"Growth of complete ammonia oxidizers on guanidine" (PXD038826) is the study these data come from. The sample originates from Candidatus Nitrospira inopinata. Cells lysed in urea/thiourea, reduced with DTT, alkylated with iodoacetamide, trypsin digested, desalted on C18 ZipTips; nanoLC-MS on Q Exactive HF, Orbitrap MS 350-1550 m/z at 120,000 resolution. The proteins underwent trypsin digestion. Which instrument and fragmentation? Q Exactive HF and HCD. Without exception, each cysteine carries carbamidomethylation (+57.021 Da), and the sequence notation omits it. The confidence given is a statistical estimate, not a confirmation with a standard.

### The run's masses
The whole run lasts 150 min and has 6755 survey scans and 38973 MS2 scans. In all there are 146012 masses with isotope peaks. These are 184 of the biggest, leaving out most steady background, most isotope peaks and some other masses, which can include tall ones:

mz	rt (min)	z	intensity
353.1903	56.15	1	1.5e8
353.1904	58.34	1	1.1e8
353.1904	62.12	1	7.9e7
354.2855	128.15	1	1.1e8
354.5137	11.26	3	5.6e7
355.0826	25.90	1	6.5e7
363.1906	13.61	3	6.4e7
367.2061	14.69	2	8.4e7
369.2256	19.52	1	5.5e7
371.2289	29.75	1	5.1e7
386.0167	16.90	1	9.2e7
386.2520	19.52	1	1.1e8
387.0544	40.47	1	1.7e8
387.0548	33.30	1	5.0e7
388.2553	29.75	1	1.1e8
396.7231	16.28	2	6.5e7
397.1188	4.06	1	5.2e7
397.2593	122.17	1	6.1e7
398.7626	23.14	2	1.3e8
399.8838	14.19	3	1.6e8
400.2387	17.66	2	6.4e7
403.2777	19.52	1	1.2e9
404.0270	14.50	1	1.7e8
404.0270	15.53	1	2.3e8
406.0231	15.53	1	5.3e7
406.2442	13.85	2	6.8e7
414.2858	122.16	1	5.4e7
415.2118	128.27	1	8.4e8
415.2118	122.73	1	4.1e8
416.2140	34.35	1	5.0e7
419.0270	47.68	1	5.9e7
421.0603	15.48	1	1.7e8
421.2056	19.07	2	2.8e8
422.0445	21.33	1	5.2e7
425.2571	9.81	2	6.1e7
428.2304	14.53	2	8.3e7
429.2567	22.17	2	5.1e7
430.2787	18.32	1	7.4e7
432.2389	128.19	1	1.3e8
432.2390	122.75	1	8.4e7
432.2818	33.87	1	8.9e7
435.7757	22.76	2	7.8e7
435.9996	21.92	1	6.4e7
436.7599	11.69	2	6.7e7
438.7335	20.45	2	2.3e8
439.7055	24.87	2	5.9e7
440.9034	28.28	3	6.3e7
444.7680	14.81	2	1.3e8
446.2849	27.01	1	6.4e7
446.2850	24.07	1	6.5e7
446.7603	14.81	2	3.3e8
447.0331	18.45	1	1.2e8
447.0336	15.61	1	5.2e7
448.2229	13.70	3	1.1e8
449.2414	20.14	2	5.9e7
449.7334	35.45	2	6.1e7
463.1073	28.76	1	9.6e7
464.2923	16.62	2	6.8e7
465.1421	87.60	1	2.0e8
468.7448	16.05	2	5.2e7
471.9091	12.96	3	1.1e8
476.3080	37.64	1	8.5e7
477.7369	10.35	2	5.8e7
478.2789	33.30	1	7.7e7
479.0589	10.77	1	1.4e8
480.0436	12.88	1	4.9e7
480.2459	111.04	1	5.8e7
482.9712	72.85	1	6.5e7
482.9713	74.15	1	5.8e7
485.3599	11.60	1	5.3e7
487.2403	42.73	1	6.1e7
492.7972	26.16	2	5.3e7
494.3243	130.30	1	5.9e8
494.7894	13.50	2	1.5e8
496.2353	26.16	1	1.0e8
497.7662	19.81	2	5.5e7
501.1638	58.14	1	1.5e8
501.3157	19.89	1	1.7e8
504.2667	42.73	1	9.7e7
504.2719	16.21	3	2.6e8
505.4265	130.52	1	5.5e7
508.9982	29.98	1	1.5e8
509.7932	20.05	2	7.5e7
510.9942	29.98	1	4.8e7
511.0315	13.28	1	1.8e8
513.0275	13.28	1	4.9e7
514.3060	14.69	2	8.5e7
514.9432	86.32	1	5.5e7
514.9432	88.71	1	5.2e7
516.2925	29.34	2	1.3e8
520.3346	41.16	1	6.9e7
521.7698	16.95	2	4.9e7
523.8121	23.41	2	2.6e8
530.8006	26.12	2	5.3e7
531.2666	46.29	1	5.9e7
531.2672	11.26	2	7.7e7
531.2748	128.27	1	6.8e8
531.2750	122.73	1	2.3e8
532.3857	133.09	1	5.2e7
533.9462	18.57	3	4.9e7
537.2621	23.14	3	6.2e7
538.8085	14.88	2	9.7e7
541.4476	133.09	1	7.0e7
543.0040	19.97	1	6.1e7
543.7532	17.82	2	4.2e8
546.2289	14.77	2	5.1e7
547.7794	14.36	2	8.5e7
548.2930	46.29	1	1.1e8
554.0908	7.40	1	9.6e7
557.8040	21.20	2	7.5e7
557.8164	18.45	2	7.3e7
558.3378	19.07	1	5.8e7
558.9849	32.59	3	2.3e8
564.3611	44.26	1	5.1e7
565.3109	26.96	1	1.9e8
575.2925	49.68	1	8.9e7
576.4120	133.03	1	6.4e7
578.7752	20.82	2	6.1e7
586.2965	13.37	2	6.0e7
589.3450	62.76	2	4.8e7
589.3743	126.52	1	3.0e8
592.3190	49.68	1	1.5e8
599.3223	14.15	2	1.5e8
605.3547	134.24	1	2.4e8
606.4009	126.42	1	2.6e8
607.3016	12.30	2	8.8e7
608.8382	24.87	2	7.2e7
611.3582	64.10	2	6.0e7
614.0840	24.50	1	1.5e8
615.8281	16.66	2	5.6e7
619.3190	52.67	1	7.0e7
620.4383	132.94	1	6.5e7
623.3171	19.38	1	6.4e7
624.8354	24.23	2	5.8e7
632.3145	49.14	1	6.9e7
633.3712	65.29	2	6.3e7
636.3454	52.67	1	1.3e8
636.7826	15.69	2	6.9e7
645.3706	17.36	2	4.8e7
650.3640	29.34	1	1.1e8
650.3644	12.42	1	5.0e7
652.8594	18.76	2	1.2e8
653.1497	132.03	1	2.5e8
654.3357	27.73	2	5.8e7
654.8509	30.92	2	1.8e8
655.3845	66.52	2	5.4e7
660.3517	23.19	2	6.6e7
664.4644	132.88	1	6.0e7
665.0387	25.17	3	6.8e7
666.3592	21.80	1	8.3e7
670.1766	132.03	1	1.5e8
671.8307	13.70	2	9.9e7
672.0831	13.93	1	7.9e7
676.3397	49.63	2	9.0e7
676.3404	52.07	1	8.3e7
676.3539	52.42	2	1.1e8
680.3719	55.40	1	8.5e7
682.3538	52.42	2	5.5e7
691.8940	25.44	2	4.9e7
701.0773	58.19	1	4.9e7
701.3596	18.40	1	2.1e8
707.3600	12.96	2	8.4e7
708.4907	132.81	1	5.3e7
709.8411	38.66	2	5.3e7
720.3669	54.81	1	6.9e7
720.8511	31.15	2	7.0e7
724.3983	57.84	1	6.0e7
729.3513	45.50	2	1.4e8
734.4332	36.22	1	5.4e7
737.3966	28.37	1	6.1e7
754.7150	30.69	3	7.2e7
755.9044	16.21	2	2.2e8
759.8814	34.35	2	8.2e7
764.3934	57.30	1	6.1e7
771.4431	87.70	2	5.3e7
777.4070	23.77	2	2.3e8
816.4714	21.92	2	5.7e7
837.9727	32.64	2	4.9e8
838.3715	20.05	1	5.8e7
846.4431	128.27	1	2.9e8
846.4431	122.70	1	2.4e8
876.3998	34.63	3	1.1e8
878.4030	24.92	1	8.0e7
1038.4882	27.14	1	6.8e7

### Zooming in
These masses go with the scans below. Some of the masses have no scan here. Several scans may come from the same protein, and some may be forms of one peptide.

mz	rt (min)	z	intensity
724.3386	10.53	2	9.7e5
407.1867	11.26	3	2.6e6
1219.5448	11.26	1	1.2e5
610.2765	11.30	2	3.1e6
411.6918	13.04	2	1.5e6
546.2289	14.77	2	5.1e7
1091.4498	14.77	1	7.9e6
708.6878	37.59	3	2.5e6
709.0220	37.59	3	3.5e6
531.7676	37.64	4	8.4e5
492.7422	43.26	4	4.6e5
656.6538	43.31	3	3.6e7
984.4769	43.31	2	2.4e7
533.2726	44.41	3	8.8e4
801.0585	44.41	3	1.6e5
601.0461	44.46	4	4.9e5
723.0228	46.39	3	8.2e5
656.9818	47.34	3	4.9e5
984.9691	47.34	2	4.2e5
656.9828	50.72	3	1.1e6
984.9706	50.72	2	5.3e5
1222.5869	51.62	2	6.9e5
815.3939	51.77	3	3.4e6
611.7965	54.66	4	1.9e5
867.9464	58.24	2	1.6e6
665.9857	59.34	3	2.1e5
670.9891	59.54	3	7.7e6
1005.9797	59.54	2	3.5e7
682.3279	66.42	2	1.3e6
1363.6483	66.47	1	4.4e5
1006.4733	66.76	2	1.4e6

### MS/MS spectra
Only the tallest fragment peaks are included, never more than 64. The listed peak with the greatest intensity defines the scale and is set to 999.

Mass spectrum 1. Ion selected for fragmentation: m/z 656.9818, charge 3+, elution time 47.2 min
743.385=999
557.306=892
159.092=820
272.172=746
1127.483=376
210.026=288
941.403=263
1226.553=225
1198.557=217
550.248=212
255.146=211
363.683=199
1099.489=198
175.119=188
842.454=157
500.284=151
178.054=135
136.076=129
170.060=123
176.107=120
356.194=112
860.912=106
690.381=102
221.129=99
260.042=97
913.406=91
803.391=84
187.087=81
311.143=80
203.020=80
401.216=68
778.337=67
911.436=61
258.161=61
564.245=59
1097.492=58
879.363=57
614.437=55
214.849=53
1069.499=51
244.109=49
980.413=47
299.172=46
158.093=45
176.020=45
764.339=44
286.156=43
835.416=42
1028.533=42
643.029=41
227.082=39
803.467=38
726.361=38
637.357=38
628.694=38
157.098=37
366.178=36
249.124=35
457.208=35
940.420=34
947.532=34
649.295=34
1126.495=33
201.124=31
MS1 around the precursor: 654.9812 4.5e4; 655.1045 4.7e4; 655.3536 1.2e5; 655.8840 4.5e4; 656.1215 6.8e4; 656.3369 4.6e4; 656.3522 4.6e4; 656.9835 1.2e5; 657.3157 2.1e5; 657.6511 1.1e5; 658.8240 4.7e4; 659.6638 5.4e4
Assignments: 136.076: imm Y | 157.098: int. GV | 158.093: y1-NH3 | 159.092: imm W | 175.119: y1 | 221.129: a2 | 244.109: int. WG | 249.124: b2 | 255.146: y2-NH3 | 258.161: int. WV-CO | 272.172: y2 | 286.156: int. WV | 363.683: y6-NH3++ | 401.216: y3 | 500.284: y4 | 557.306: y5 | 564.245: b8++ | 649.295: b5 | 726.361: y6-NH3 | 743.385: y6 | 778.337: b6 | 803.391: y12++ | 842.454: y7 | 860.912: y13++ | 911.436: y14++ | 913.406: a7 | 941.403: b7 | 1028.533: y8 | 1099.489: a8 | 1127.483: b8 | 1198.557: a9 | 1226.553: b9
Proposed peptides:
* FTN[Deamidated]EREYWVWGVEPR: near certain

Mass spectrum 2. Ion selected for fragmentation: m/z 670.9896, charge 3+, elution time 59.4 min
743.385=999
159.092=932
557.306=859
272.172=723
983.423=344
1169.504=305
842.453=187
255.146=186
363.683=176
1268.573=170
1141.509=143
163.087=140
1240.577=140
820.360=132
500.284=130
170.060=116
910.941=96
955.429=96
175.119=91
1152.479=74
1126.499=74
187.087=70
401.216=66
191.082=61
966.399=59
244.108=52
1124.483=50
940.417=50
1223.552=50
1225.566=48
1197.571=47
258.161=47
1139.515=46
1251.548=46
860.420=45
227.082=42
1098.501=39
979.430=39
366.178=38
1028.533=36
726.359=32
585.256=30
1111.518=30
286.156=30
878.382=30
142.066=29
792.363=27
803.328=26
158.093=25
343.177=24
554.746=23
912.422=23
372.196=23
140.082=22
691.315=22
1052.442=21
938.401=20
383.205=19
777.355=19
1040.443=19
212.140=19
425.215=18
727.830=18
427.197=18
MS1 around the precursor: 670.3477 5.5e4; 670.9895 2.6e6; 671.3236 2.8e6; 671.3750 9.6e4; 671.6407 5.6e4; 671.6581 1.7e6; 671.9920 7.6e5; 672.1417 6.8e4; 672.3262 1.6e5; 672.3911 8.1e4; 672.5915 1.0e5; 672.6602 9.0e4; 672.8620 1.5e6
Relative to scan 1, this peptide measures about 42.02 Da heavier. Recurring here: scan 1's y1, y2, y3, y4, y5, y6, y7 and y8. Shifted by that mass, divided by the ion's charge: scan 1's b5 to 691.315, b6 to 820.360, b7 to 983.423, b8 to 1169.504, b8++ to 585.256.
Assignments: 158.093: y1-NH3 | 159.092: imm W | 163.087: a1 | 175.119: y1 | 191.082: b1 | 244.108: int. WG | 255.146: y2-NH3 | 258.161: int. WV-CO | 272.172: y2 | 286.156: int. WV | 343.177: int. VWG | 363.683: y6-NH3++ | 372.196: y6++ | 383.205: y3-H2O | 401.216: y3 | 500.284: y4 | 557.306: y5 | 585.256: b8++ | 691.315: b5 | 726.359: y6-NH3 | 727.830: b10++ | 743.385: y6 | 792.363: a6 | 803.328: b6-NH3 | 820.360: b6 | 842.453: y7 | 860.420: y13++ | 910.941: y14++ | 955.429: a7 | 966.399: b7-NH3 | 983.423: b7 | 1028.533: y8 | 1141.509: a8 | 1152.479: b8-NH3 | 1169.504: b8 | 1240.577: a9 | 1251.548: b9-NH3 | 1268.573: b9
Proposed peptides:
* [Carbamyl]-FTNEREYWVWGVEPR: very likely

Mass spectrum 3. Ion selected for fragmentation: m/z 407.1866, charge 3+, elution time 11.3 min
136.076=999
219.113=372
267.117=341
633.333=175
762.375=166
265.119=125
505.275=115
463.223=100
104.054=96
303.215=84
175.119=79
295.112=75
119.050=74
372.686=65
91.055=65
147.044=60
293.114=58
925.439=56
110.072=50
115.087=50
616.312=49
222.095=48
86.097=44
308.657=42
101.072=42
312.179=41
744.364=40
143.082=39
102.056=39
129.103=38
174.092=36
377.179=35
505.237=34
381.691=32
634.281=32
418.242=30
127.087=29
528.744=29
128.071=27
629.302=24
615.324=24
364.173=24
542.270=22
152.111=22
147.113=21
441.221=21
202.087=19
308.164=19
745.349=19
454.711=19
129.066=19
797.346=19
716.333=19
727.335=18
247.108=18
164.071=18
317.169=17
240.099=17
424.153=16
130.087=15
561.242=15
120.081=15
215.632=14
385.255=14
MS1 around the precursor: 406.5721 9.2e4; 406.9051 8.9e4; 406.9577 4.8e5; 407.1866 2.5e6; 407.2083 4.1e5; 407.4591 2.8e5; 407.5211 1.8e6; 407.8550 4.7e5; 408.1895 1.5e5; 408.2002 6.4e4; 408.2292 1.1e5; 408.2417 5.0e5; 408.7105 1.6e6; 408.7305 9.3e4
Assignments: 101.072: imm Q | 102.056: imm E | 104.054: imm M | 129.103: y1-H2O | 130.087: y1-NH3 | 136.076: imm Y | 147.113: y1 | 152.111: y2++ | 265.119: int. YE-CO | 267.117: a2 | 293.114: int. YE | 295.112: b2 | 303.215: y2 | 308.164: y5-H2O++ | 308.657: y5-NH3++ | 317.169: y5++ | 372.686: y6-H2O++ | 381.691: y6++ | 418.242: y3 | 424.153: int. MYE | 454.711: y7-NH3++ | 463.223: y7++ | 505.275: y4 | 528.744: y8++ | 615.324: y5-H2O | 616.312: y5-NH3 | 633.333: y5 | 744.364: y6-H2O | 745.349: y6-NH3 | 762.375: y6 | 925.439: y7
Proposed peptides:
* YMYEQSDRK: near certain

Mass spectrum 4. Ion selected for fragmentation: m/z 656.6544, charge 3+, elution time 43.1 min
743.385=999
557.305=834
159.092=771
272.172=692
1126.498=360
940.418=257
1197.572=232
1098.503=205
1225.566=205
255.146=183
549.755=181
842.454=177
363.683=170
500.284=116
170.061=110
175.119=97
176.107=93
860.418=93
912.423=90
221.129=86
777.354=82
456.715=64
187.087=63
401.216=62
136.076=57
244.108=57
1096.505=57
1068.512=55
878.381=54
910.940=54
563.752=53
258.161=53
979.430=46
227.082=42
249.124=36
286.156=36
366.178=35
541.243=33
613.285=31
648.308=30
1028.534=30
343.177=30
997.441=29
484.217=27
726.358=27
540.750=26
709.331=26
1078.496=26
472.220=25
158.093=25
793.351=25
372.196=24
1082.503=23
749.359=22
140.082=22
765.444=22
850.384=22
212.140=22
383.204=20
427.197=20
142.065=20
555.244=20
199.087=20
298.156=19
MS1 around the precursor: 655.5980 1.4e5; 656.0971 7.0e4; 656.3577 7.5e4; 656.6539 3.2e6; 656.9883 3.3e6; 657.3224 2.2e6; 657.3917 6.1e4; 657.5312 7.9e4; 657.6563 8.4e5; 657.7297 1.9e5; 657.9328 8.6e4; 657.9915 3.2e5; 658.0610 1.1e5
Compared with scan 1, the neutral mass is about 0.98 Da lighter. The peaks in common include scan 1's y1, y2, y3, y4, y5, y6, y7 and y8. Shifted by that mass, divided by the ion's charge: that scan's b5 to 648.308, b6 to 777.354, b7 to 940.418, b8 to 1126.498, b8++ to 563.752.
Assignments: 136.076: imm Y | 158.093: y1-NH3 | 159.092: imm W | 175.119: y1 | 221.129: a2 | 244.108: int. WG | 249.124: b2 | 255.146: y2-NH3 | 258.161: int. WV-CO | 272.172: y2 | 286.156: int. WV | 343.177: int. VWG | 363.683: y6-NH3++ | 372.196: y6++ | 383.204: y3-H2O | 401.216: y3 | 472.220: int. WGVE | 500.284: y4 | 555.244: b8-NH3++ | 557.305: y5 | 563.752: b8++ | 613.285: b9++ | 648.308: b5 | 726.358: y6-NH3 | 743.385: y6 | 749.359: a6 | 777.354: b6 | 842.454: y7 | 860.418: y13++ | 910.940: y14++ | 912.423: a7 | 940.418: b7 | 1028.534: y8 | 1098.503: a8 | 1126.498: b8 | 1197.572: a9 | 1225.566: b9
Proposed peptides:
* FTNEREYWVWGVEPR: near certain

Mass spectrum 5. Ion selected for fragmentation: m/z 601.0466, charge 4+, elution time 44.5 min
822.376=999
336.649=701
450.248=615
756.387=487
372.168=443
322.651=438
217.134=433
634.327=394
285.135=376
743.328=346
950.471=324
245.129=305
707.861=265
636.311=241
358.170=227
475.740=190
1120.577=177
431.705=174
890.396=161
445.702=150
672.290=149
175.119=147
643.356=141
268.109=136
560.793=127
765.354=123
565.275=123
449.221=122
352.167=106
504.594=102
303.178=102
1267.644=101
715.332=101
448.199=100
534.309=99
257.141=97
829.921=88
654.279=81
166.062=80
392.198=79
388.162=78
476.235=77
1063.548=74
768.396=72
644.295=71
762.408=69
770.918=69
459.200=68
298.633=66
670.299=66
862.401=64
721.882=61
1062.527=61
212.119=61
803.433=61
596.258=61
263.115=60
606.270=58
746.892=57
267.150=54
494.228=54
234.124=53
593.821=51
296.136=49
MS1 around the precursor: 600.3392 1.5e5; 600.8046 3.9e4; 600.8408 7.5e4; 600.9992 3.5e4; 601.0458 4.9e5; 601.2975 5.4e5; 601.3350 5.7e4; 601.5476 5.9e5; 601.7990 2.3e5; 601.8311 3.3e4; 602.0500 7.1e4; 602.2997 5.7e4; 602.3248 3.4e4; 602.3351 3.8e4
Assignments: 175.119: y1 | 217.134: int. FP-CO | 245.129: int. FP | 257.141: a2 | 285.135: b2 | 296.136: int. SHA | 303.178: y3 | 336.649: b5++ | 352.167: int. FFG | 372.168: b6++ | 388.162: int. HYS | 392.198: int. FPF | 445.702: b7++ | 448.199: b3 | 449.221: int. PFFG | 450.248: y4 | 459.200: int. YSHA | 475.740: y9++ | 494.228: b8++ | 504.594: y14+++ | 560.793: y11++ | 565.275: y5 | 634.327: y12++ | 636.311: y6 | 644.295: a5 | 654.279: b5-H2O | 672.290: b5 | 707.861: y13++ | 715.332: a6 | 743.328: b6 | 756.387: y14++ | 765.354: y7 | 822.376: y8 | 829.921: y15++ | 862.401: a7 | 890.396: b7 | 950.471: y9 | 1063.548: y10 | 1120.577: y11 | 1267.644: y12
Proposed peptides:
* FHYSHAFPFFGLKGEADFGAR: near certain

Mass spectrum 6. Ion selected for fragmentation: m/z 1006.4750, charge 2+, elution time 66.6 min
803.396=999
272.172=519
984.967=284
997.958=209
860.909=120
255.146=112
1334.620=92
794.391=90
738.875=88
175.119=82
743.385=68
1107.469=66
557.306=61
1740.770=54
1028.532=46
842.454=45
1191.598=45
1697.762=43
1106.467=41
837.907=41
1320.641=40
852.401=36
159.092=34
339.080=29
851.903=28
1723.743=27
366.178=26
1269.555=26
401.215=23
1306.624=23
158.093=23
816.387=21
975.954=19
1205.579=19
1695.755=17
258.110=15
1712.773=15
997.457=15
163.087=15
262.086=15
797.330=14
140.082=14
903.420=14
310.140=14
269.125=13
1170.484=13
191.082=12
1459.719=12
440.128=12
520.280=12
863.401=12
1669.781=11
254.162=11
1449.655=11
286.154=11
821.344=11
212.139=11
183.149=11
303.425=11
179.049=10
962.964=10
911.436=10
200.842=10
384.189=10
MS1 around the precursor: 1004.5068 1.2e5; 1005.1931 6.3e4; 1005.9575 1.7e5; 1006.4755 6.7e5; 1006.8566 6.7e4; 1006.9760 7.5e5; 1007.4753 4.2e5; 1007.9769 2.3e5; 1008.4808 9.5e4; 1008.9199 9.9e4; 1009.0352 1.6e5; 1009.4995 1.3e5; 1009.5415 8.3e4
Relative to scan 4, this peptide measures about 43.99 Da heavier. Shared peaks include that scan's y1, y2, y3, y5, y6, y7 and y8. Shifted by that mass: that scan's b6 to 821.344, b8 to 1170.484, b9 to 1269.555.
Assignments: 158.093: y1-NH3 | 159.092: imm W | 175.119: y1 | 254.162: y2-H2O | 255.146: y2-NH3 | 272.172: y2 | 286.154: int. RE | 384.189: y3-NH3 | 401.215: y3 | 557.306: y5 | 738.875: y11++ | 743.385: y6 | 816.387: y12-H2O++ | 821.344: b6 | 842.454: y7 | 997.457: p-H2O++ | 997.958: p-NH3++ | 1028.532: y8 | 1170.484: b8 | 1191.598: y9 | 1269.555: b9 | 1320.641: y10 | 1459.719: y11-NH3 | 1712.773: a13 | 1723.743: b13-NH3 | 1740.770: b13
Proposed peptides:
* FTNE[Carboxy]REYWVWGVEPR: likely

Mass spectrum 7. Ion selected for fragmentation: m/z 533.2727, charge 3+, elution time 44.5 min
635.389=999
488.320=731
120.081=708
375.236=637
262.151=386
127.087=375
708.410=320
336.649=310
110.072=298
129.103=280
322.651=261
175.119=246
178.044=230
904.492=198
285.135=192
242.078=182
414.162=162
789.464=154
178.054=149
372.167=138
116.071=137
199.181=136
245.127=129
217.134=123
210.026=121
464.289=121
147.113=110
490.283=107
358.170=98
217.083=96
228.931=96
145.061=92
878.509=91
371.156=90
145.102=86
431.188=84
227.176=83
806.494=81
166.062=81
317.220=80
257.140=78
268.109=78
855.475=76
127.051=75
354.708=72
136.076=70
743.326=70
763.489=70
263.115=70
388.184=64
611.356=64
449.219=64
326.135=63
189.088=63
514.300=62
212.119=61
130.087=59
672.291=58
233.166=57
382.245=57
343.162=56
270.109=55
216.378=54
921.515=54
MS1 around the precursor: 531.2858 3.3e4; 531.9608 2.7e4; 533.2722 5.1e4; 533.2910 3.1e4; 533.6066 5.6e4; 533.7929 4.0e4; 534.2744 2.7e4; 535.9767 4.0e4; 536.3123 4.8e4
Compared with scan 5, this peptide measures about 803.36 Da lighter. Shared peaks include that scan's b2, b5, b5++, b6 and b6++. Moved by the same mass, divided by the ion's charge: scan 5's y9 to 147.113 (y1 here), y11 to 317.220 (y3 here), y12 to 464.289 (y4 here), y14++ to 354.708 (y6++ here).
Assignments: 110.072: imm H | 120.081: imm F | 129.103: y1-H2O | 130.087: y1-NH3 | 136.076: imm Y | 147.113: y1 | 257.140: a2 | 285.135: b2 | 317.220: y3 | 336.649: b5++ | 354.708: y6++ | 372.167: b6++ | 449.219: int. PFFG | 464.289: y4 | 611.356: y5 | 672.291: b5 | 708.410: y6 | 743.326: b6 | 855.475: y7
Proposed peptides:
* FHYSHAFPFFGLK: near certain

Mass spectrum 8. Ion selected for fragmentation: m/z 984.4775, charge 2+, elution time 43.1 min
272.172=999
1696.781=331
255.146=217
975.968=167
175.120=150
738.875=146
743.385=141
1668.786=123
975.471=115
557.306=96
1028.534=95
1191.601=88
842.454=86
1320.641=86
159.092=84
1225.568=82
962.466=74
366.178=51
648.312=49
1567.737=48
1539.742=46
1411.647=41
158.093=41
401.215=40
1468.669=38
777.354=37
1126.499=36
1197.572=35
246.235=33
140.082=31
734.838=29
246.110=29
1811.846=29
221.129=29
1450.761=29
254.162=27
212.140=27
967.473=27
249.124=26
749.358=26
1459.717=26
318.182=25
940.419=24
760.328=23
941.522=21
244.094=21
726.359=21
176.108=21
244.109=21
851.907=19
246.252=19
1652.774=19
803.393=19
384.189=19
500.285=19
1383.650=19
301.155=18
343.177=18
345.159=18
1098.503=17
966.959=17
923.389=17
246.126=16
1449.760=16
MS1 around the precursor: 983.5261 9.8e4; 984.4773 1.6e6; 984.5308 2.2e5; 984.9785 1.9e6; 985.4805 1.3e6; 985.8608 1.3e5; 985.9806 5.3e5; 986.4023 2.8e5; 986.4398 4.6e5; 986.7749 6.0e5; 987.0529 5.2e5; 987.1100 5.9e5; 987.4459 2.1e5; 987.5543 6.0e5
The same neutral mass as scan 4, at another charge and at about the same time. Shared peaks include scan 4's y1, y2, y3, y4, y5, y6, y7 and y8.
Assignments: 158.093: y1-NH3 | 159.092: imm W | 175.120: y1 | 221.129: a2 | 244.094: int. NE | 244.109: int. WG | 249.124: b2 | 254.162: y2-H2O | 255.146: y2-NH3 | 272.172: y2 | 343.177: int. VWG | 345.159: b3-H2O | 384.189: y3-NH3 | 401.215: y3 | 500.285: y4 | 557.306: y5 | 648.312: b5 | 726.359: y6-NH3 | 734.838: b11++ | 738.875: y11++ | 743.385: y6 | 749.358: a6 | 760.328: b6-NH3 | 777.354: b6 | 803.393: y12++ | 842.454: y7 | 851.907: y13-NH3++ | 923.389: b7-NH3 | 940.419: b7 | 975.471: p-H2O++ | 975.968: p-NH3++ | 1028.534: y8 | 1098.503: a8 | 1126.499: b8 | 1191.601: y9 | 1197.572: a9 | 1225.568: b9 | 1320.641: y10 | 1383.650: a10 | 1411.647: b10 | 1459.717: y11-NH3 | 1468.669: b11 | 1539.742: a12 | 1567.737: b12 | 1668.786: a13 | 1696.781: b13
Proposed peptides:
* FTNEREYWVWGVEPR: near certain

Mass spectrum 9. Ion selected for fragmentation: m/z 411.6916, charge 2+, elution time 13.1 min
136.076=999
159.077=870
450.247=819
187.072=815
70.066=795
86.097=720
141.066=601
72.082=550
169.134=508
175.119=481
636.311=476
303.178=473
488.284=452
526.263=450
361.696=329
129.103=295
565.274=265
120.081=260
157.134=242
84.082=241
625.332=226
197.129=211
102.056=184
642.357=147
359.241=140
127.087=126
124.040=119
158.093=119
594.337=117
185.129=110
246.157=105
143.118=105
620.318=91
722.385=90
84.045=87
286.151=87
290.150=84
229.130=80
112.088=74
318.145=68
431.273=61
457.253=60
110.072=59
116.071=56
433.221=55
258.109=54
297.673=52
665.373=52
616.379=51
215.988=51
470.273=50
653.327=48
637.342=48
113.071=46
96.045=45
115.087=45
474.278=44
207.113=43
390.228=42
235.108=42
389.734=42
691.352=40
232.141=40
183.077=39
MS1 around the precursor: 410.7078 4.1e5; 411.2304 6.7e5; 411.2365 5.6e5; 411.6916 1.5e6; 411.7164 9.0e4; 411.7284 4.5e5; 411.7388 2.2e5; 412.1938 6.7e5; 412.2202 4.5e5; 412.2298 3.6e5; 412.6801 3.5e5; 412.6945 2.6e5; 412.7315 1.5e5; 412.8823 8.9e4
Against scan 5, this peptide measures about 1578.79 Da lighter. Shared peaks include that scan's y1, y3, y4, y5 and y6.
Assignments: 84.045: imm E-H2O | 102.056: imm E | 112.088: imm R-NH3 | 120.081: imm F | 158.093: y1-NH3 | 159.077: a2 | 175.119: y1 | 187.072: b2 | 229.130: y2-NH3 | 246.157: y2 | 258.109: b3 | 286.151: y3-NH3 | 303.178: y3 | 433.221: y4-NH3 | 450.247: y4 | 565.274: y5 | 636.311: y6
Proposed peptides:
* GEADFGAR: near certain

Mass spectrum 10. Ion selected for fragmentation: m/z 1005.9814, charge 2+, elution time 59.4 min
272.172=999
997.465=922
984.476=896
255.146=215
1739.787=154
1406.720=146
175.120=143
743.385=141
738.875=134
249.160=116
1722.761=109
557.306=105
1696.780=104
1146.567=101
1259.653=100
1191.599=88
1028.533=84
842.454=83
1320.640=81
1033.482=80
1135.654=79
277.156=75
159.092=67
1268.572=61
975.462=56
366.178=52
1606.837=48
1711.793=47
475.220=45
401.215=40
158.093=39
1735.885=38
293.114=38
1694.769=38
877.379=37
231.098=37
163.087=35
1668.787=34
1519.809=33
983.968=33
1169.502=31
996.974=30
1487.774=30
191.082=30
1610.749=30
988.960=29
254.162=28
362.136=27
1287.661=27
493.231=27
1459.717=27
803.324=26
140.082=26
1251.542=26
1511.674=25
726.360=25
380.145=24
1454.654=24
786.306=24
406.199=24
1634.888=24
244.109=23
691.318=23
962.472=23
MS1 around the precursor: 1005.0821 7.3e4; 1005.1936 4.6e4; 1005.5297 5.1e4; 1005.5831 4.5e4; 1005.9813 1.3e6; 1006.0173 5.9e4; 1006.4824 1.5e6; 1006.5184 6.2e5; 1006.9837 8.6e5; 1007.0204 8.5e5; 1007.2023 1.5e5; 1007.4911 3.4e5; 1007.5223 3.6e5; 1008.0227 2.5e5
Same neutral mass as scan 2, in a different charge state and at about the same time. The peaks in common include scan 2's b9, y1, y2, y3, y5, y6, y7 and y8.
Assignments: 158.093: y1-NH3 | 159.092: imm W | 163.087: a1 | 175.120: y1 | 191.082: b1 | 244.109: int. WG | 254.162: y2-H2O | 255.146: y2-NH3 | 272.172: y2 | 293.114: int. EY | 401.215: y3 | 557.306: y5 | 691.318: b5 | 726.360: y6-NH3 | 738.875: y11++ | 743.385: y6 | 842.454: y7 | 996.974: p-H2O++ | 997.465: p-NH3++ | 1028.533: y8 | 1169.502: b8 | 1191.599: y9 | 1251.542: b9-NH3 | 1268.572: b9 | 1320.640: y10 | 1454.654: b10 | 1459.717: y11-NH3 | 1511.674: b11 | 1610.749: b12 | 1711.793: a13 | 1722.761: b13-NH3 | 1739.787: b13
Proposed peptides:
* [Carbamyl]-FTNEREYWVWGVEPR: very likely

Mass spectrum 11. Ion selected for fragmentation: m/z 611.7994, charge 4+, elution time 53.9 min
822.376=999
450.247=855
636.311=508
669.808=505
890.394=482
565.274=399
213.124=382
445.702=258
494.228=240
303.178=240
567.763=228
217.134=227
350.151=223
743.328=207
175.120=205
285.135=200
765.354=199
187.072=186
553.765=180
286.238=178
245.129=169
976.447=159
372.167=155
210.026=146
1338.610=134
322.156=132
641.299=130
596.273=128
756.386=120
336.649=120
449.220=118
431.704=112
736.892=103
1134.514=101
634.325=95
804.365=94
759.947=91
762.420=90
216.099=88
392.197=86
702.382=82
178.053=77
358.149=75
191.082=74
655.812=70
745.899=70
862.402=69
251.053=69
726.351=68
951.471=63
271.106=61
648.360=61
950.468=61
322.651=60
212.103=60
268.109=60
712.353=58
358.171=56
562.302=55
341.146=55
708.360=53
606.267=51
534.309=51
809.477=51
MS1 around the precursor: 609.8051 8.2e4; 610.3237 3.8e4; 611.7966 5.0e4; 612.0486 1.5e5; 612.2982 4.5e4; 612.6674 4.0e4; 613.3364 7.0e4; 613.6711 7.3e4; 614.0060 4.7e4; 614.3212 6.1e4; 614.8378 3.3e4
Assignments: -
Proposed peptides: not identified

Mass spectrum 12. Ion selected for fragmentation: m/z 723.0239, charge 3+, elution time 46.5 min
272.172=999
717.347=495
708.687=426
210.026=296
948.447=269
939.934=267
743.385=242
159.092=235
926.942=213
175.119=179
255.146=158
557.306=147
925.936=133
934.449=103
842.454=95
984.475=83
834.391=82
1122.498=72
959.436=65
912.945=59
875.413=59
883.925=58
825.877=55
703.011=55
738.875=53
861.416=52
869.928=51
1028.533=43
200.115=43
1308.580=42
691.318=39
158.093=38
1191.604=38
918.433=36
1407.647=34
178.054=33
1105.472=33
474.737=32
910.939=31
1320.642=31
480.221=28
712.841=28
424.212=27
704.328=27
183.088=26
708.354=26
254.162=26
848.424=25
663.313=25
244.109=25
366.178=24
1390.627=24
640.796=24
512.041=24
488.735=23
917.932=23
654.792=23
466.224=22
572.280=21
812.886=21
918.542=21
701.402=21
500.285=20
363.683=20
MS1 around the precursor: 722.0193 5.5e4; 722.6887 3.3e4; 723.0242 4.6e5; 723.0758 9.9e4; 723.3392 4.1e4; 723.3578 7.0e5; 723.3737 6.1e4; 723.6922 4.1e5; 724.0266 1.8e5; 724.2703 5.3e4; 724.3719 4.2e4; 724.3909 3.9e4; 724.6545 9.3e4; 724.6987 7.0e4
Compared with scan 10, this peptide measures about 156.10 Da heavier. Shared peaks include that scan's y2, y5, y6, y7, y8, y9, y10 and y11++.
Assignments: 158.093: y1-NH3 | 159.092: imm W | 175.119: y1 | 200.115: b1 | 244.109: int. WG | 254.162: y2-H2O | 255.146: y2-NH3 | 272.172: y2 | 363.683: y6-NH3++ | 424.212: b6++ | 480.221: b7-NH3++ | 488.735: b7++ | 500.285: y4 | 557.306: y5 | 654.792: b9-NH3++ | 663.313: b9++ | 691.318: b5 | 704.328: b10-NH3++ | 712.841: b10++ | 717.347: p-NH3+++ | 738.875: y11++ | 743.385: y6 | 825.877: b12-NH3++ | 834.391: b12++ | 842.454: y7 | 875.413: b13-NH3++ | 883.925: b13++ | 910.939: y14++ | 939.934: b14-NH3++ | 948.447: b14++ | 959.436: b7-NH3 | 984.475: y15++ | 1028.533: y8 | 1122.498: b8-NH3 | 1191.604: y9 | 1308.580: b9-NH3 | 1320.642: y10 | 1407.647: b10-NH3
Proposed peptides:
* [Carbamyl]-RFTNEREYWVWGVEPR: very likely

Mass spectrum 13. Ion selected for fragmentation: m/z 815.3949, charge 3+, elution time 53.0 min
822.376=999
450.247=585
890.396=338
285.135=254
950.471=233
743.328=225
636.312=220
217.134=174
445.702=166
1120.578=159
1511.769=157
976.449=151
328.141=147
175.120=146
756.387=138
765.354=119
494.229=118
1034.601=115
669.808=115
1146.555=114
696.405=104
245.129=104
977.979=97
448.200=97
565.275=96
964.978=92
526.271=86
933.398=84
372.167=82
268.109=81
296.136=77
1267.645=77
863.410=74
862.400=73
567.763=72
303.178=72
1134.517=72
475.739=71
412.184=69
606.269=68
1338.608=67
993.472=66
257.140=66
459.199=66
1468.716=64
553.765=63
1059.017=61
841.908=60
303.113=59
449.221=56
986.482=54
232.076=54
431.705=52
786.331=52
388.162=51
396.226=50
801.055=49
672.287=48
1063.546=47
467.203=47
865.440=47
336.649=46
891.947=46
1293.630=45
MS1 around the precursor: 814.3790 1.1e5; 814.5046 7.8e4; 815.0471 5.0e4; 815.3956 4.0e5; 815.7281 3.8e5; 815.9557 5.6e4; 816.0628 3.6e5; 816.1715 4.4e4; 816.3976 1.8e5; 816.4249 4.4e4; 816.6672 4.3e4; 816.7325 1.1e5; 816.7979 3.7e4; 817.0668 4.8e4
Assignments: -
Proposed peptides: unassigned

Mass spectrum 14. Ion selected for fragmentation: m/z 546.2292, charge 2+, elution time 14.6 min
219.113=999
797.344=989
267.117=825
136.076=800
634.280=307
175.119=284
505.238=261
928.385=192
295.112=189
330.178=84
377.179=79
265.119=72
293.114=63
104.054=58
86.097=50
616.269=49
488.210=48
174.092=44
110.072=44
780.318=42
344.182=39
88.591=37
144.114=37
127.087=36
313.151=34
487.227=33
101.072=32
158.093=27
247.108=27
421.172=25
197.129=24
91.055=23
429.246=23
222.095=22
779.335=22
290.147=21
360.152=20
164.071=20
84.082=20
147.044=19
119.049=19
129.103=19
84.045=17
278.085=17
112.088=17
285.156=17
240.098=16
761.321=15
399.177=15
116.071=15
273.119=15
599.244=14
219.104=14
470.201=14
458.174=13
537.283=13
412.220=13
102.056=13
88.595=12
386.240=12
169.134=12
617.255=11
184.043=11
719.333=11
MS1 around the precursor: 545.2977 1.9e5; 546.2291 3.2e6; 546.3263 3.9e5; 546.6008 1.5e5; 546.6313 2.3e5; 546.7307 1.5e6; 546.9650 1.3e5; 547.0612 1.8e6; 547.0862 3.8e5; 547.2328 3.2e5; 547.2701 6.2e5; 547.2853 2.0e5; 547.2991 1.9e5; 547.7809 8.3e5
Relative to scan 3, this peptide measures about 128.09 Da lighter. The peaks in common include scan 3's b2. Shifted by that mass: scan 3's y2 to 175.119 (y1 here), y3 to 290.147 (y2 here), y4 to 377.179 (y3 here), y5 to 505.238 (y4 here), y6 to 634.280 (y5 here).
Assignments: 84.045: imm E-H2O | 101.072: imm Q | 102.056: imm E | 104.054: imm M | 112.088: imm R-NH3 | 136.076: imm Y | 158.093: y1-NH3 | 175.119: y1 | 265.119: int. YE-CO | 267.117: a2 | 273.119: y2-NH3 | 290.147: y2 | 293.114: int. YE | 295.112: b2 | 360.152: y3-NH3 | 377.179: y3 | 399.177: y6++ | 421.172: int. YEQ | 458.174: b3 | 487.227: y4-H2O | 488.210: y4-NH3 | 505.238: y4 | 616.269: y5-H2O | 617.255: y5-NH3 | 634.280: y5 | 779.335: y6-H2O | 780.318: y6-NH3 | 797.344: y6 | 928.385: y7
Proposed peptides:
* YMYEQSDR: near certain

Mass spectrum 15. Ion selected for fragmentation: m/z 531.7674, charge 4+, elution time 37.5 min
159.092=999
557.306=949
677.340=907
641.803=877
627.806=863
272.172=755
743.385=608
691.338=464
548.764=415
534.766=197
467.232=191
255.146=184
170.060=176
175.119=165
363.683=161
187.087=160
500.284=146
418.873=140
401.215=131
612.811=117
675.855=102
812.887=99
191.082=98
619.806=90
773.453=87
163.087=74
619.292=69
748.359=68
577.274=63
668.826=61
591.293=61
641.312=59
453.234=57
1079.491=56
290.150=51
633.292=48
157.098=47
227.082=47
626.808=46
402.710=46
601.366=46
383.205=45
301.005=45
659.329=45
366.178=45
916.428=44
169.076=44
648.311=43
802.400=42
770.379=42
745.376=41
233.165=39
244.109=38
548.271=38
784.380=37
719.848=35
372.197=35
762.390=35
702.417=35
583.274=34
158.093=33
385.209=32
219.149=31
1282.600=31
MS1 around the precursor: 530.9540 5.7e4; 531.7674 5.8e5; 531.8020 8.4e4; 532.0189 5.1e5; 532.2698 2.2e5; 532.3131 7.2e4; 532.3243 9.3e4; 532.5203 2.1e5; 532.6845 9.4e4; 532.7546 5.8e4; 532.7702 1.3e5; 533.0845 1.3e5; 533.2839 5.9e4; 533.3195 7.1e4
Against scan 12, the neutral mass is about 43.01 Da lighter. Recurring here: scan 12's y1, y2, y4, y5 and y6. Shifted by that mass, divided by the ion's charge: scan 12's b5 to 648.311, b6++ to 402.710, b7++ to 467.232, b9++ to 641.803, b10++ to 691.338.
Assignments: 157.098: int. GV | 158.093: y1-NH3 | 159.092: imm W | 175.119: y1 | 244.109: int. WG | 255.146: y2-NH3 | 272.172: y2 | 363.683: y6-NH3++ | 366.178: b8+++ | 372.197: y6++ | 383.205: y3-H2O | 401.215: y3 | 402.710: b6++ | 467.232: b7++ | 500.284: y4 | 548.764: b8++ | 557.306: y5 | 633.292: b9-NH3++ | 641.803: b9++ | 648.311: b5 | 691.338: b10++ | 743.385: y6 | 784.380: b11++ | 812.887: b12++ | 916.428: b7-NH3 | 1079.491: b8-NH3 | 1282.600: b9
Proposed peptides:
* RFTNEREYWVWGVEPR: near certain

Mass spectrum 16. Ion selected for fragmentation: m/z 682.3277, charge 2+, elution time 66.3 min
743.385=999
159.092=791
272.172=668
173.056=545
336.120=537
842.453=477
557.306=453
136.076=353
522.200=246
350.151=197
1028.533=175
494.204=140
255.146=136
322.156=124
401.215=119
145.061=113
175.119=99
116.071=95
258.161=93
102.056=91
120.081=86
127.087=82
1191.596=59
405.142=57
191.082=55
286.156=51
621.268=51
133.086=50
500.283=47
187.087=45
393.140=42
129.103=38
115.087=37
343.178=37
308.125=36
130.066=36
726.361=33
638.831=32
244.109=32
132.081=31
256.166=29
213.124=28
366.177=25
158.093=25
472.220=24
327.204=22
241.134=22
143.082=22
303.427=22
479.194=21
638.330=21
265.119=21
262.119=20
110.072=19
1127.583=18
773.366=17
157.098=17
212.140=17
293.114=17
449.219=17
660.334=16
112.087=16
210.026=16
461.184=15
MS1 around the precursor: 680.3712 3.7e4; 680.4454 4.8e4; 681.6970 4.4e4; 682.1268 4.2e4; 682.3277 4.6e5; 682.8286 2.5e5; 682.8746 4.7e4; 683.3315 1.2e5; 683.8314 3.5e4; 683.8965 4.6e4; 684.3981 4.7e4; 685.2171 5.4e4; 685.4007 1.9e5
Relative to scan 2, this peptide measures about 647.31 Da lighter. Recurring here: that scan's y1, y2, y3, y4, y5, y6, y7 and y8. Shifted by that mass: scan 2's b6 to 173.056 (b1 here), b7 to 336.120 (b2 here), b8 to 522.200 (b3 here), b9 to 621.268 (b4 here).
Assignments: 102.056: imm E | 112.087: imm R-NH3 | 129.103: int. GV-CO | 136.076: imm Y | 145.061: a1 | 157.098: int. GV | 158.093: y1-NH3 | 159.092: imm W | 173.056: b1 | 175.119: y1 | 244.109: int. WG | 255.146: y2-NH3 | 258.161: int. WV-CO | 272.172: y2 | 286.156: int. WV | 308.125: a2 | 322.156: int. YW-CO | 336.120: b2 | 343.178: int. VWG | 350.151: int. YW | 401.215: y3 | 449.219: int. YWV | 472.220: int. WGVE | 494.204: a3 | 500.283: y4 | 522.200: b3 | 557.306: y5 | 621.268: b4 | 726.361: y6-NH3 | 743.385: y6 | 842.453: y7 | 1028.533: y8 | 1191.596: y9
Proposed peptides:
* [Carbamyl]-EYWVWGVEPR: very likely

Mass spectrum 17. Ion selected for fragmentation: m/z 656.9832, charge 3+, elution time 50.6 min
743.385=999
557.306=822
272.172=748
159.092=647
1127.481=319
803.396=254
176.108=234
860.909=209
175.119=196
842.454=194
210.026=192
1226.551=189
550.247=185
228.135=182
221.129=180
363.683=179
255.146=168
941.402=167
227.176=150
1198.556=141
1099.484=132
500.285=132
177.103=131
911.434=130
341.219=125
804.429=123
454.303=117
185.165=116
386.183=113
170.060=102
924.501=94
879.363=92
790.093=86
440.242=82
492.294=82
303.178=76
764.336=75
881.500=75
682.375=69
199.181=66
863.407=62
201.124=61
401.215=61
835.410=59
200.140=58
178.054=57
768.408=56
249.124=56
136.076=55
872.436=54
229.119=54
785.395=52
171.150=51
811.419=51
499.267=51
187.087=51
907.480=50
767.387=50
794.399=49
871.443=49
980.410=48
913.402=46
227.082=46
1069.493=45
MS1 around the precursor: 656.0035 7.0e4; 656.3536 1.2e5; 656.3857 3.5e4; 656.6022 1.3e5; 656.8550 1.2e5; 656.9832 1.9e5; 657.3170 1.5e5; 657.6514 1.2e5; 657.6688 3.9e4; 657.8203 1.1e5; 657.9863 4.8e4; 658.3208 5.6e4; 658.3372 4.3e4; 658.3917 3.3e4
Same precursor as scan 1, but 3 min later. The peaks in common include scan 1's y3, y4, y5, y6, y7, y12++, y13++ and y14++.
Assignments: 136.076: imm Y | 159.092: imm W | 175.119: y1 | 201.124: int. VE-CO | 221.129: a2 | 229.119: int. VE | 249.124: b2 | 255.146: y2-NH3 | 272.172: y2 | 363.683: y6-NH3++ | 401.215: y3 | 500.285: y4 | 557.306: y5 | 743.385: y6 | 803.396: y12++ | 842.454: y7 | 860.909: y13++ | 911.434: y14++ | 913.402: a7 | 941.402: b7 | 1099.484: a8 | 1127.481: b8 | 1198.556: a9 | 1226.551: b9
Proposed peptides:
* FTN[Deamidated]EREYWVWGVEPR: near certain

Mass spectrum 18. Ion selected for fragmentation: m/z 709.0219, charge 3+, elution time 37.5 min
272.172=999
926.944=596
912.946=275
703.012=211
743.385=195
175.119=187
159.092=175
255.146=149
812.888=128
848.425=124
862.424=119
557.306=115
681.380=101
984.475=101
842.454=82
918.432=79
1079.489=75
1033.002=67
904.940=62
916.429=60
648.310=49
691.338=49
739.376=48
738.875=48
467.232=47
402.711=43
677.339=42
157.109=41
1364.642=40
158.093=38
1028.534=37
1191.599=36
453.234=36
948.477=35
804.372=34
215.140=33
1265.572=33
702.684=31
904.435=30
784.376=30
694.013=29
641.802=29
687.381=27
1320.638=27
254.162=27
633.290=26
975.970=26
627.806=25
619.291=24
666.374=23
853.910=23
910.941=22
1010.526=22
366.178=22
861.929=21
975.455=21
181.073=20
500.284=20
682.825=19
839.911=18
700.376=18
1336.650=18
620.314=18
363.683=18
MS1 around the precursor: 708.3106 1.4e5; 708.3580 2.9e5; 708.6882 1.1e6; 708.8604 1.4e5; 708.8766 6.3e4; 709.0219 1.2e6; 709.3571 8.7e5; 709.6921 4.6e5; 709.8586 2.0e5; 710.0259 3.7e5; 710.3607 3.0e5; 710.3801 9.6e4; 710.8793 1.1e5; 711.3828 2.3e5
Assignments: 157.109: y1-H2O | 158.093: y1-NH3 | 159.092: imm W | 175.119: y1 | 254.162: y2-H2O | 255.146: y2-NH3 | 272.172: y2 | 363.683: y6-NH3++ | 402.711: b6++ | 467.232: b7++ | 500.284: y4 | 557.306: y5 | 620.314: a5 | 633.290: b9-NH3++ | 641.802: b9++ | 648.310: b5 | 682.825: b10-NH3++ | 691.338: b10++ | 702.684: p-H2O+++ | 703.012: p-NH3+++ | 738.875: y11++ | 739.376: y11++ M+1 | 743.385: y6 | 784.376: b11++ | 804.372: b12-NH3++ | 812.888: b12++ | 842.454: y7 | 853.910: b13-NH3++ | 862.424: b13++ | 910.941: y14++ | 916.429: b7-NH3 | 918.432: b14-NH3++ | 926.944: b14++ | 975.970: y15-NH3++ | 984.475: y15++ | 1010.526: y8-H2O | 1028.534: y8 | 1079.489: b8-NH3 | 1191.599: y9 | 1265.572: b9-NH3 | 1320.638: y10 | 1364.642: b10-NH3
Proposed peptides:
* RFTNEREYWVWGVEPR via the M+1 peak: near certain

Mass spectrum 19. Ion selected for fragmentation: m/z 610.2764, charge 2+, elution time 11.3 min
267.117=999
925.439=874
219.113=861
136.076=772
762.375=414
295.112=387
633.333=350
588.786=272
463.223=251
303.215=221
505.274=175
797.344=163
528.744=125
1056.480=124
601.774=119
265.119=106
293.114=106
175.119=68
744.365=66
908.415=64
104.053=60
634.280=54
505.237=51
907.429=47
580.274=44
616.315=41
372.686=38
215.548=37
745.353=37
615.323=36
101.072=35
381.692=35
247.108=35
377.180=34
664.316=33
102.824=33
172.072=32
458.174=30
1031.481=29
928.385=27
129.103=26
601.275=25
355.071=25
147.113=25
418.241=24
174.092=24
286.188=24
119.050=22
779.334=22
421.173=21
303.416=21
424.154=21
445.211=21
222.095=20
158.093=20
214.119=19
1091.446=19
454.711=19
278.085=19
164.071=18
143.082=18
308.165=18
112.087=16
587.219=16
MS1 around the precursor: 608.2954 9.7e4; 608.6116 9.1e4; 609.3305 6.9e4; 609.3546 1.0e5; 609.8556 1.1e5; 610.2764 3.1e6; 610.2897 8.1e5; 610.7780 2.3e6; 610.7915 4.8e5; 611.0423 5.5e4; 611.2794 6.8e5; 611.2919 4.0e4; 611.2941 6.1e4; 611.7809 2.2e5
Same neutral mass as scan 3, at another charge and at about the same time. Shared peaks include scan 3's y3, y4, y5, y6, y6++, y7, y7++ and y8++.
Assignments: 101.072: imm Q | 104.053: imm M | 112.087: imm R-NH3 | 129.103: y1-H2O | 136.076: imm Y | 147.113: y1 | 265.119: int. YE-CO | 267.117: a2 | 286.188: y2-NH3 | 293.114: int. YE | 295.112: b2 | 303.215: y2 | 308.165: y5-H2O++ | 372.686: y6-H2O++ | 381.692: y6++ | 418.241: y3 | 421.173: int. YEQ | 424.154: int. MYE | 454.711: y7-NH3++ | 458.174: b3 | 463.223: y7++ | 505.274: y4 | 528.744: y8++ | 587.219: b4 | 601.275: p-H2O++ | 615.323: y5-H2O | 633.333: y5 | 744.365: y6-H2O | 745.353: y6-NH3 | 762.375: y6 | 907.429: y7-H2O | 908.415: y7-NH3 | 925.439: y7 | 1056.480: y8
Proposed peptides:
* YMYEQSDRK: near certain

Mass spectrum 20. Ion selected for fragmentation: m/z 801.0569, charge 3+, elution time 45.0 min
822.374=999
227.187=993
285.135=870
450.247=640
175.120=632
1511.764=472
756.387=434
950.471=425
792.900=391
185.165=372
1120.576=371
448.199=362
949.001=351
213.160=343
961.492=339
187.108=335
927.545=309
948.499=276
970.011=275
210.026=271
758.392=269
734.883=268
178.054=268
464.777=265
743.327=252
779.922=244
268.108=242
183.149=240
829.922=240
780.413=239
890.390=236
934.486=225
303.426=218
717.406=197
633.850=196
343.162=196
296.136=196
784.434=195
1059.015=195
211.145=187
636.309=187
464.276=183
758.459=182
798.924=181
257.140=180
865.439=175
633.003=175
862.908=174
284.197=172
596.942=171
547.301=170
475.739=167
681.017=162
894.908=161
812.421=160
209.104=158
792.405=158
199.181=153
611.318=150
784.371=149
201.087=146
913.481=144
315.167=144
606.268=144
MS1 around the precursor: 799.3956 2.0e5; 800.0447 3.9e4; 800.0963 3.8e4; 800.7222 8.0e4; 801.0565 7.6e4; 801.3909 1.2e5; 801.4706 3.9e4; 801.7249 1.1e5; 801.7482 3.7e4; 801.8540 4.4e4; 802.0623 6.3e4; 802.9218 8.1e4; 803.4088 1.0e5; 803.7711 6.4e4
The same neutral mass as scan 5, at another charge. The peaks in common include that scan's y4, y6, y8, y9, y9++, y11, y14++ and y15++.
Assignments: 175.120: y1 | 257.140: a2 | 285.135: b2 | 296.136: int. SHA | 315.167: int. KGE | 448.199: b3 | 450.247: y4 | 475.739: y9++ | 636.309: y6 | 743.327: b6 | 756.387: y14++ | 822.374: y8 | 829.922: y15++ | 865.439: y16++ | 890.390: b7 | 950.471: y9 | 1059.015: y19++ | 1120.576: y11 | 1511.764: y14
Proposed peptides:
* FHYSHAFPFFGLKGEADFGAR: near certain

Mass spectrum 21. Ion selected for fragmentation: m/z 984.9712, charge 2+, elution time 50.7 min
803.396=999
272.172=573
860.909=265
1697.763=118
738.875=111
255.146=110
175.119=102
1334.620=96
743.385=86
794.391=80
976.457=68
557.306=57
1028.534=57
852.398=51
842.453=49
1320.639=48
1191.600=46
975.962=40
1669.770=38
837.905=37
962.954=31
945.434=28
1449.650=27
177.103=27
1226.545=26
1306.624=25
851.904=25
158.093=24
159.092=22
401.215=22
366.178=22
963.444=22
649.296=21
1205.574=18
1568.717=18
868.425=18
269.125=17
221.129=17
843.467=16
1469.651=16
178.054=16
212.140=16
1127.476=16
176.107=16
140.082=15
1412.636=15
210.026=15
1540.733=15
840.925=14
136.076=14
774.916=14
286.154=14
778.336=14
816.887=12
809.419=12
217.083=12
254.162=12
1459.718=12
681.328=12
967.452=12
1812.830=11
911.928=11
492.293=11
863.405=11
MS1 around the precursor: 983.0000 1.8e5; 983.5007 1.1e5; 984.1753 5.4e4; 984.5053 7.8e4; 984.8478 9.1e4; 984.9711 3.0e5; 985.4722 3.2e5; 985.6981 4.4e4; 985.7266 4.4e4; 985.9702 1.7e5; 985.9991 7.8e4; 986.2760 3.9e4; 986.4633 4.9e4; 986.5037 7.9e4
The same neutral mass as scan 17, in a different charge state and at about the same time. The peaks in common include scan 17's y1, y2, y3, y5, y6, y7, y12++ and y13++.
Assignments: 136.076: imm Y | 158.093: y1-NH3 | 159.092: imm W | 175.119: y1 | 217.083: int. TN[Deamidated] | 221.129: a2 | 254.162: y2-H2O | 255.146: y2-NH3 | 272.172: y2 | 286.154: int. ER | 401.215: y3 | 557.306: y5 | 649.296: b5 | 738.875: y11++ | 743.385: y6 | 778.336: b6 | 794.391: y12-H2O++ | 803.396: y12++ | 842.453: y7 | 851.904: y13-H2O++ | 852.398: y13-NH3++ | 860.909: y13++ | 975.962: p-H2O++ | 976.457: p-NH3++ | 1028.534: y8 | 1127.476: b8 | 1191.600: y9 | 1226.545: b9 | 1320.639: y10 | 1412.636: b10 | 1459.718: y11-NH3 | 1469.651: b11 | 1540.733: a12 | 1568.717: b12 | 1669.770: a13 | 1697.763: b13
Proposed peptides:
* FTN[Deamidated]EREYWVWGVEPR: near certain

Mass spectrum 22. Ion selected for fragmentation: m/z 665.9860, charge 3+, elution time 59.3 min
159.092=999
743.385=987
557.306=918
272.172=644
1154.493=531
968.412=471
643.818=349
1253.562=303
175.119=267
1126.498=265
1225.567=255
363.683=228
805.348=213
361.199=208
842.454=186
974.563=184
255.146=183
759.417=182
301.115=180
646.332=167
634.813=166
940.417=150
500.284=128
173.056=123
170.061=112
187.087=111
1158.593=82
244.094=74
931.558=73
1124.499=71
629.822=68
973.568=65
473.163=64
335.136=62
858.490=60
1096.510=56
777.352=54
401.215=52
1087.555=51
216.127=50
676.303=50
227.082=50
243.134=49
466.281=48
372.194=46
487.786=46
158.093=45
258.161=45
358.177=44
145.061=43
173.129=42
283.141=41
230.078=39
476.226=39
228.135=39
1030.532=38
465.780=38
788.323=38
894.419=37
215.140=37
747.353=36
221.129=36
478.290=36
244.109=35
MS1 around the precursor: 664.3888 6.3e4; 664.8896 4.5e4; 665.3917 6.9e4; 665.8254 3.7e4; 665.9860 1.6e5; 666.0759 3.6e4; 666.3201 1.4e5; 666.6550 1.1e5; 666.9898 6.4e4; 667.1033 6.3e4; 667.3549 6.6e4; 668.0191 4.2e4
Against scan 4, this peptide measures about 27.99 Da heavier. The peaks in common include that scan's y1, y2, y3, y4, y5, y6, y6++ and y7. Moved by the same mass: scan 4's b5 to 676.303, b6 to 805.348, b7 to 968.412, b8 to 1154.493, b9 to 1253.562.
Assignments: 158.093: y1-NH3 | 159.092: imm W | 175.119: y1 | 244.094: int. NE | 244.109: int. WG | 255.146: y2-NH3 | 272.172: y2 | 363.683: y6-NH3++ | 372.194: y6++ | 401.215: y3 | 500.284: y4 | 557.306: y5 | 676.303: b5 | 743.385: y6 | 777.352: a6 | 788.323: b6-NH3 | 805.348: b6 | 842.454: y7 | 940.417: a7 | 968.412: b7 | 1126.498: a8 | 1154.493: b8 | 1225.567: a9 | 1253.562: b9
Proposed peptides:
* [Formyl]-FTNEREYWVWGVEPR: likely

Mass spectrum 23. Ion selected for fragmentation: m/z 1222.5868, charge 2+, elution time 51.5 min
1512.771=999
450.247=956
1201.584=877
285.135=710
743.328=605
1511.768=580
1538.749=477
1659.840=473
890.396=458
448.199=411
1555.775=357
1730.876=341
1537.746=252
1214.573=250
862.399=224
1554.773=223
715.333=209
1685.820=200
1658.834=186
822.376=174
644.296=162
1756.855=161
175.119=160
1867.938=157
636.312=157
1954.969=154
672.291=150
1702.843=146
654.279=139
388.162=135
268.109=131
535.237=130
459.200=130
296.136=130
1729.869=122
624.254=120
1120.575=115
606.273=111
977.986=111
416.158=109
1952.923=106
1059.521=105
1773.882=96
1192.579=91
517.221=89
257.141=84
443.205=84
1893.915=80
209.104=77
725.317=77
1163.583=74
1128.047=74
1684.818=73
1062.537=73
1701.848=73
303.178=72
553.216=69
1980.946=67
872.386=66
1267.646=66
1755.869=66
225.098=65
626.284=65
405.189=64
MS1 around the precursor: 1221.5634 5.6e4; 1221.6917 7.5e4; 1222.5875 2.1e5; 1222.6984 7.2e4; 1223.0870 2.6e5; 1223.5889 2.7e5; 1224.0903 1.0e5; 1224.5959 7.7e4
Assignments: 175.119: y1 | 257.141: a2 | 285.135: b2 | 296.136: int. SHA | 303.178: y3 | 388.162: int. HYS | 443.205: int. SHAF | 448.199: b3 | 450.247: y4 | 459.200: int. YSHA | 517.221: b4-H2O | 535.237: b4 | 636.312: y6 | 644.296: a5 | 654.279: b5-H2O | 672.291: b5 | 715.333: a6 | 725.317: b6-H2O | 743.328: b6 | 822.376: y8 | 862.399: a7 | 872.386: b7-H2O | 890.396: b7 | 1163.583: y11 | 1537.746: y14-NH3 | 1554.773: y14 | 1555.775: y14 M+1 | 1684.818: y15-NH3 | 1701.848: y15 | 1702.843: y15 M+1 | 1755.869: y16-NH3
Proposed peptides:
* FHYSHAFPFFGLK[Carbamyl]GEADFGAR: toss-up

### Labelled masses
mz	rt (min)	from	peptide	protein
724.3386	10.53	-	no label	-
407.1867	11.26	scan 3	YMYEQSDRK	Putative Iron(III) dicitrate transport protein FecA (A0A0S4KUJ1)
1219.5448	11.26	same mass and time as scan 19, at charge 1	YMYEQSDRK	Putative Iron(III) dicitrate transport protein FecA (A0A0S4KUJ1)
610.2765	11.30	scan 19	YMYEQSDRK	Putative Iron(III) dicitrate transport protein FecA (A0A0S4KUJ1)
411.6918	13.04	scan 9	GEADFGAR	Putative Iron(III) dicitrate transport protein FecA (A0A0S4KUJ1)
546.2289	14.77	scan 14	YMYEQSDR	Putative Iron(III) dicitrate transport protein FecA (A0A0S4KUJ1)
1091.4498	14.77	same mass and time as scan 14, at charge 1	YMYEQSDR	Putative Iron(III) dicitrate transport protein FecA (A0A0S4KUJ1)
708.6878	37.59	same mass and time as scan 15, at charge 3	RFTNEREYWVWGVEPR	Putative Iron(III) dicitrate transport protein FecA (A0A0S4KUJ1)
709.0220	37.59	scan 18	RFTNEREYWVWGVEPR via the M+1 peak	Putative Iron(III) dicitrate transport protein FecA (A0A0S4KUJ1)
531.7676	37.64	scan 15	RFTNEREYWVWGVEPR	Putative Iron(III) dicitrate transport protein FecA (A0A0S4KUJ1)
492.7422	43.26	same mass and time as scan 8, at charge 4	FTNEREYWVWGVEPR	Putative Iron(III) dicitrate transport protein FecA (A0A0S4KUJ1)
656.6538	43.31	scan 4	FTNEREYWVWGVEPR	Putative Iron(III) dicitrate transport protein FecA (A0A0S4KUJ1)
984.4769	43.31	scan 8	FTNEREYWVWGVEPR	Putative Iron(III) dicitrate transport protein FecA (A0A0S4KUJ1)
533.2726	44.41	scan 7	FHYSHAFPFFGLK	Putative Iron(III) dicitrate transport protein FecA (A0A0S4KUJ1)
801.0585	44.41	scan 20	FHYSHAFPFFGLKGEADFGAR	Putative Iron(III) dicitrate transport protein FecA (A0A0S4KUJ1)
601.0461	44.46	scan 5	FHYSHAFPFFGLKGEADFGAR	Putative Iron(III) dicitrate transport protein FecA (A0A0S4KUJ1)
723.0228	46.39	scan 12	[Carbamyl]-RFTNEREYWVWGVEPR	Putative Iron(III) dicitrate transport protein FecA (A0A0S4KUJ1)
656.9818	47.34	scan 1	FTN[Deamidated]EREYWVWGVEPR	Putative Iron(III) dicitrate transport protein FecA (A0A0S4KUJ1)
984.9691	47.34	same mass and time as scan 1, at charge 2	FTN[Deamidated]EREYWVWGVEPR	Putative Iron(III) dicitrate transport protein FecA (A0A0S4KUJ1)
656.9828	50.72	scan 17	FTN[Deamidated]EREYWVWGVEPR	Putative Iron(III) dicitrate transport protein FecA (A0A0S4KUJ1)
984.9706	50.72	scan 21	FTN[Deamidated]EREYWVWGVEPR	Putative Iron(III) dicitrate transport protein FecA (A0A0S4KUJ1)
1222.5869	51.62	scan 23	FHYSHAFPFFGLK[Carbamyl]GEADFGAR (only a guess)	Putative Iron(III) dicitrate transport protein FecA (A0A0S4KUJ1), if the peptide is right
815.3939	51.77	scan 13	no label	-
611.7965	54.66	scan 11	no label	-
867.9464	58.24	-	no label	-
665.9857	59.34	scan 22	[Formyl]-FTNEREYWVWGVEPR (uncertain)	Putative Iron(III) dicitrate transport protein FecA (A0A0S4KUJ1), if the peptide is right
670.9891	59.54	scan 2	[Carbamyl]-FTNEREYWVWGVEPR	Putative Iron(III) dicitrate transport protein FecA (A0A0S4KUJ1)
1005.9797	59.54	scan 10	[Carbamyl]-FTNEREYWVWGVEPR	Putative Iron(III) dicitrate transport protein FecA (A0A0S4KUJ1)
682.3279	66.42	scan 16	[Carbamyl]-EYWVWGVEPR	Putative Iron(III) dicitrate transport protein FecA (A0A0S4KUJ1)
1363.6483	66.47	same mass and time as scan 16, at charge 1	[Carbamyl]-EYWVWGVEPR	Putative Iron(III) dicitrate transport protein FecA (A0A0S4KUJ1)
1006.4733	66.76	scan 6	FTNE[Carboxy]REYWVWGVEPR (uncertain)	Putative Iron(III) dicitrate transport protein FecA (A0A0S4KUJ1), if the peptide is right

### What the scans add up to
- Scans 1, 2, 3, 4, 5, 7, 8, 9, 10, 12, 14, 15, 16, 17, 18, 19, 20 and 21: 8 peptides of Putative Iron(III) dicitrate transport protein FecA (NITINOP_1884, A0A0S4KUJ1, Candidatus Nitrospira). These scans cover residues 385-430 of its 790 residues. Scans 6, 22 and 23 may belong here too.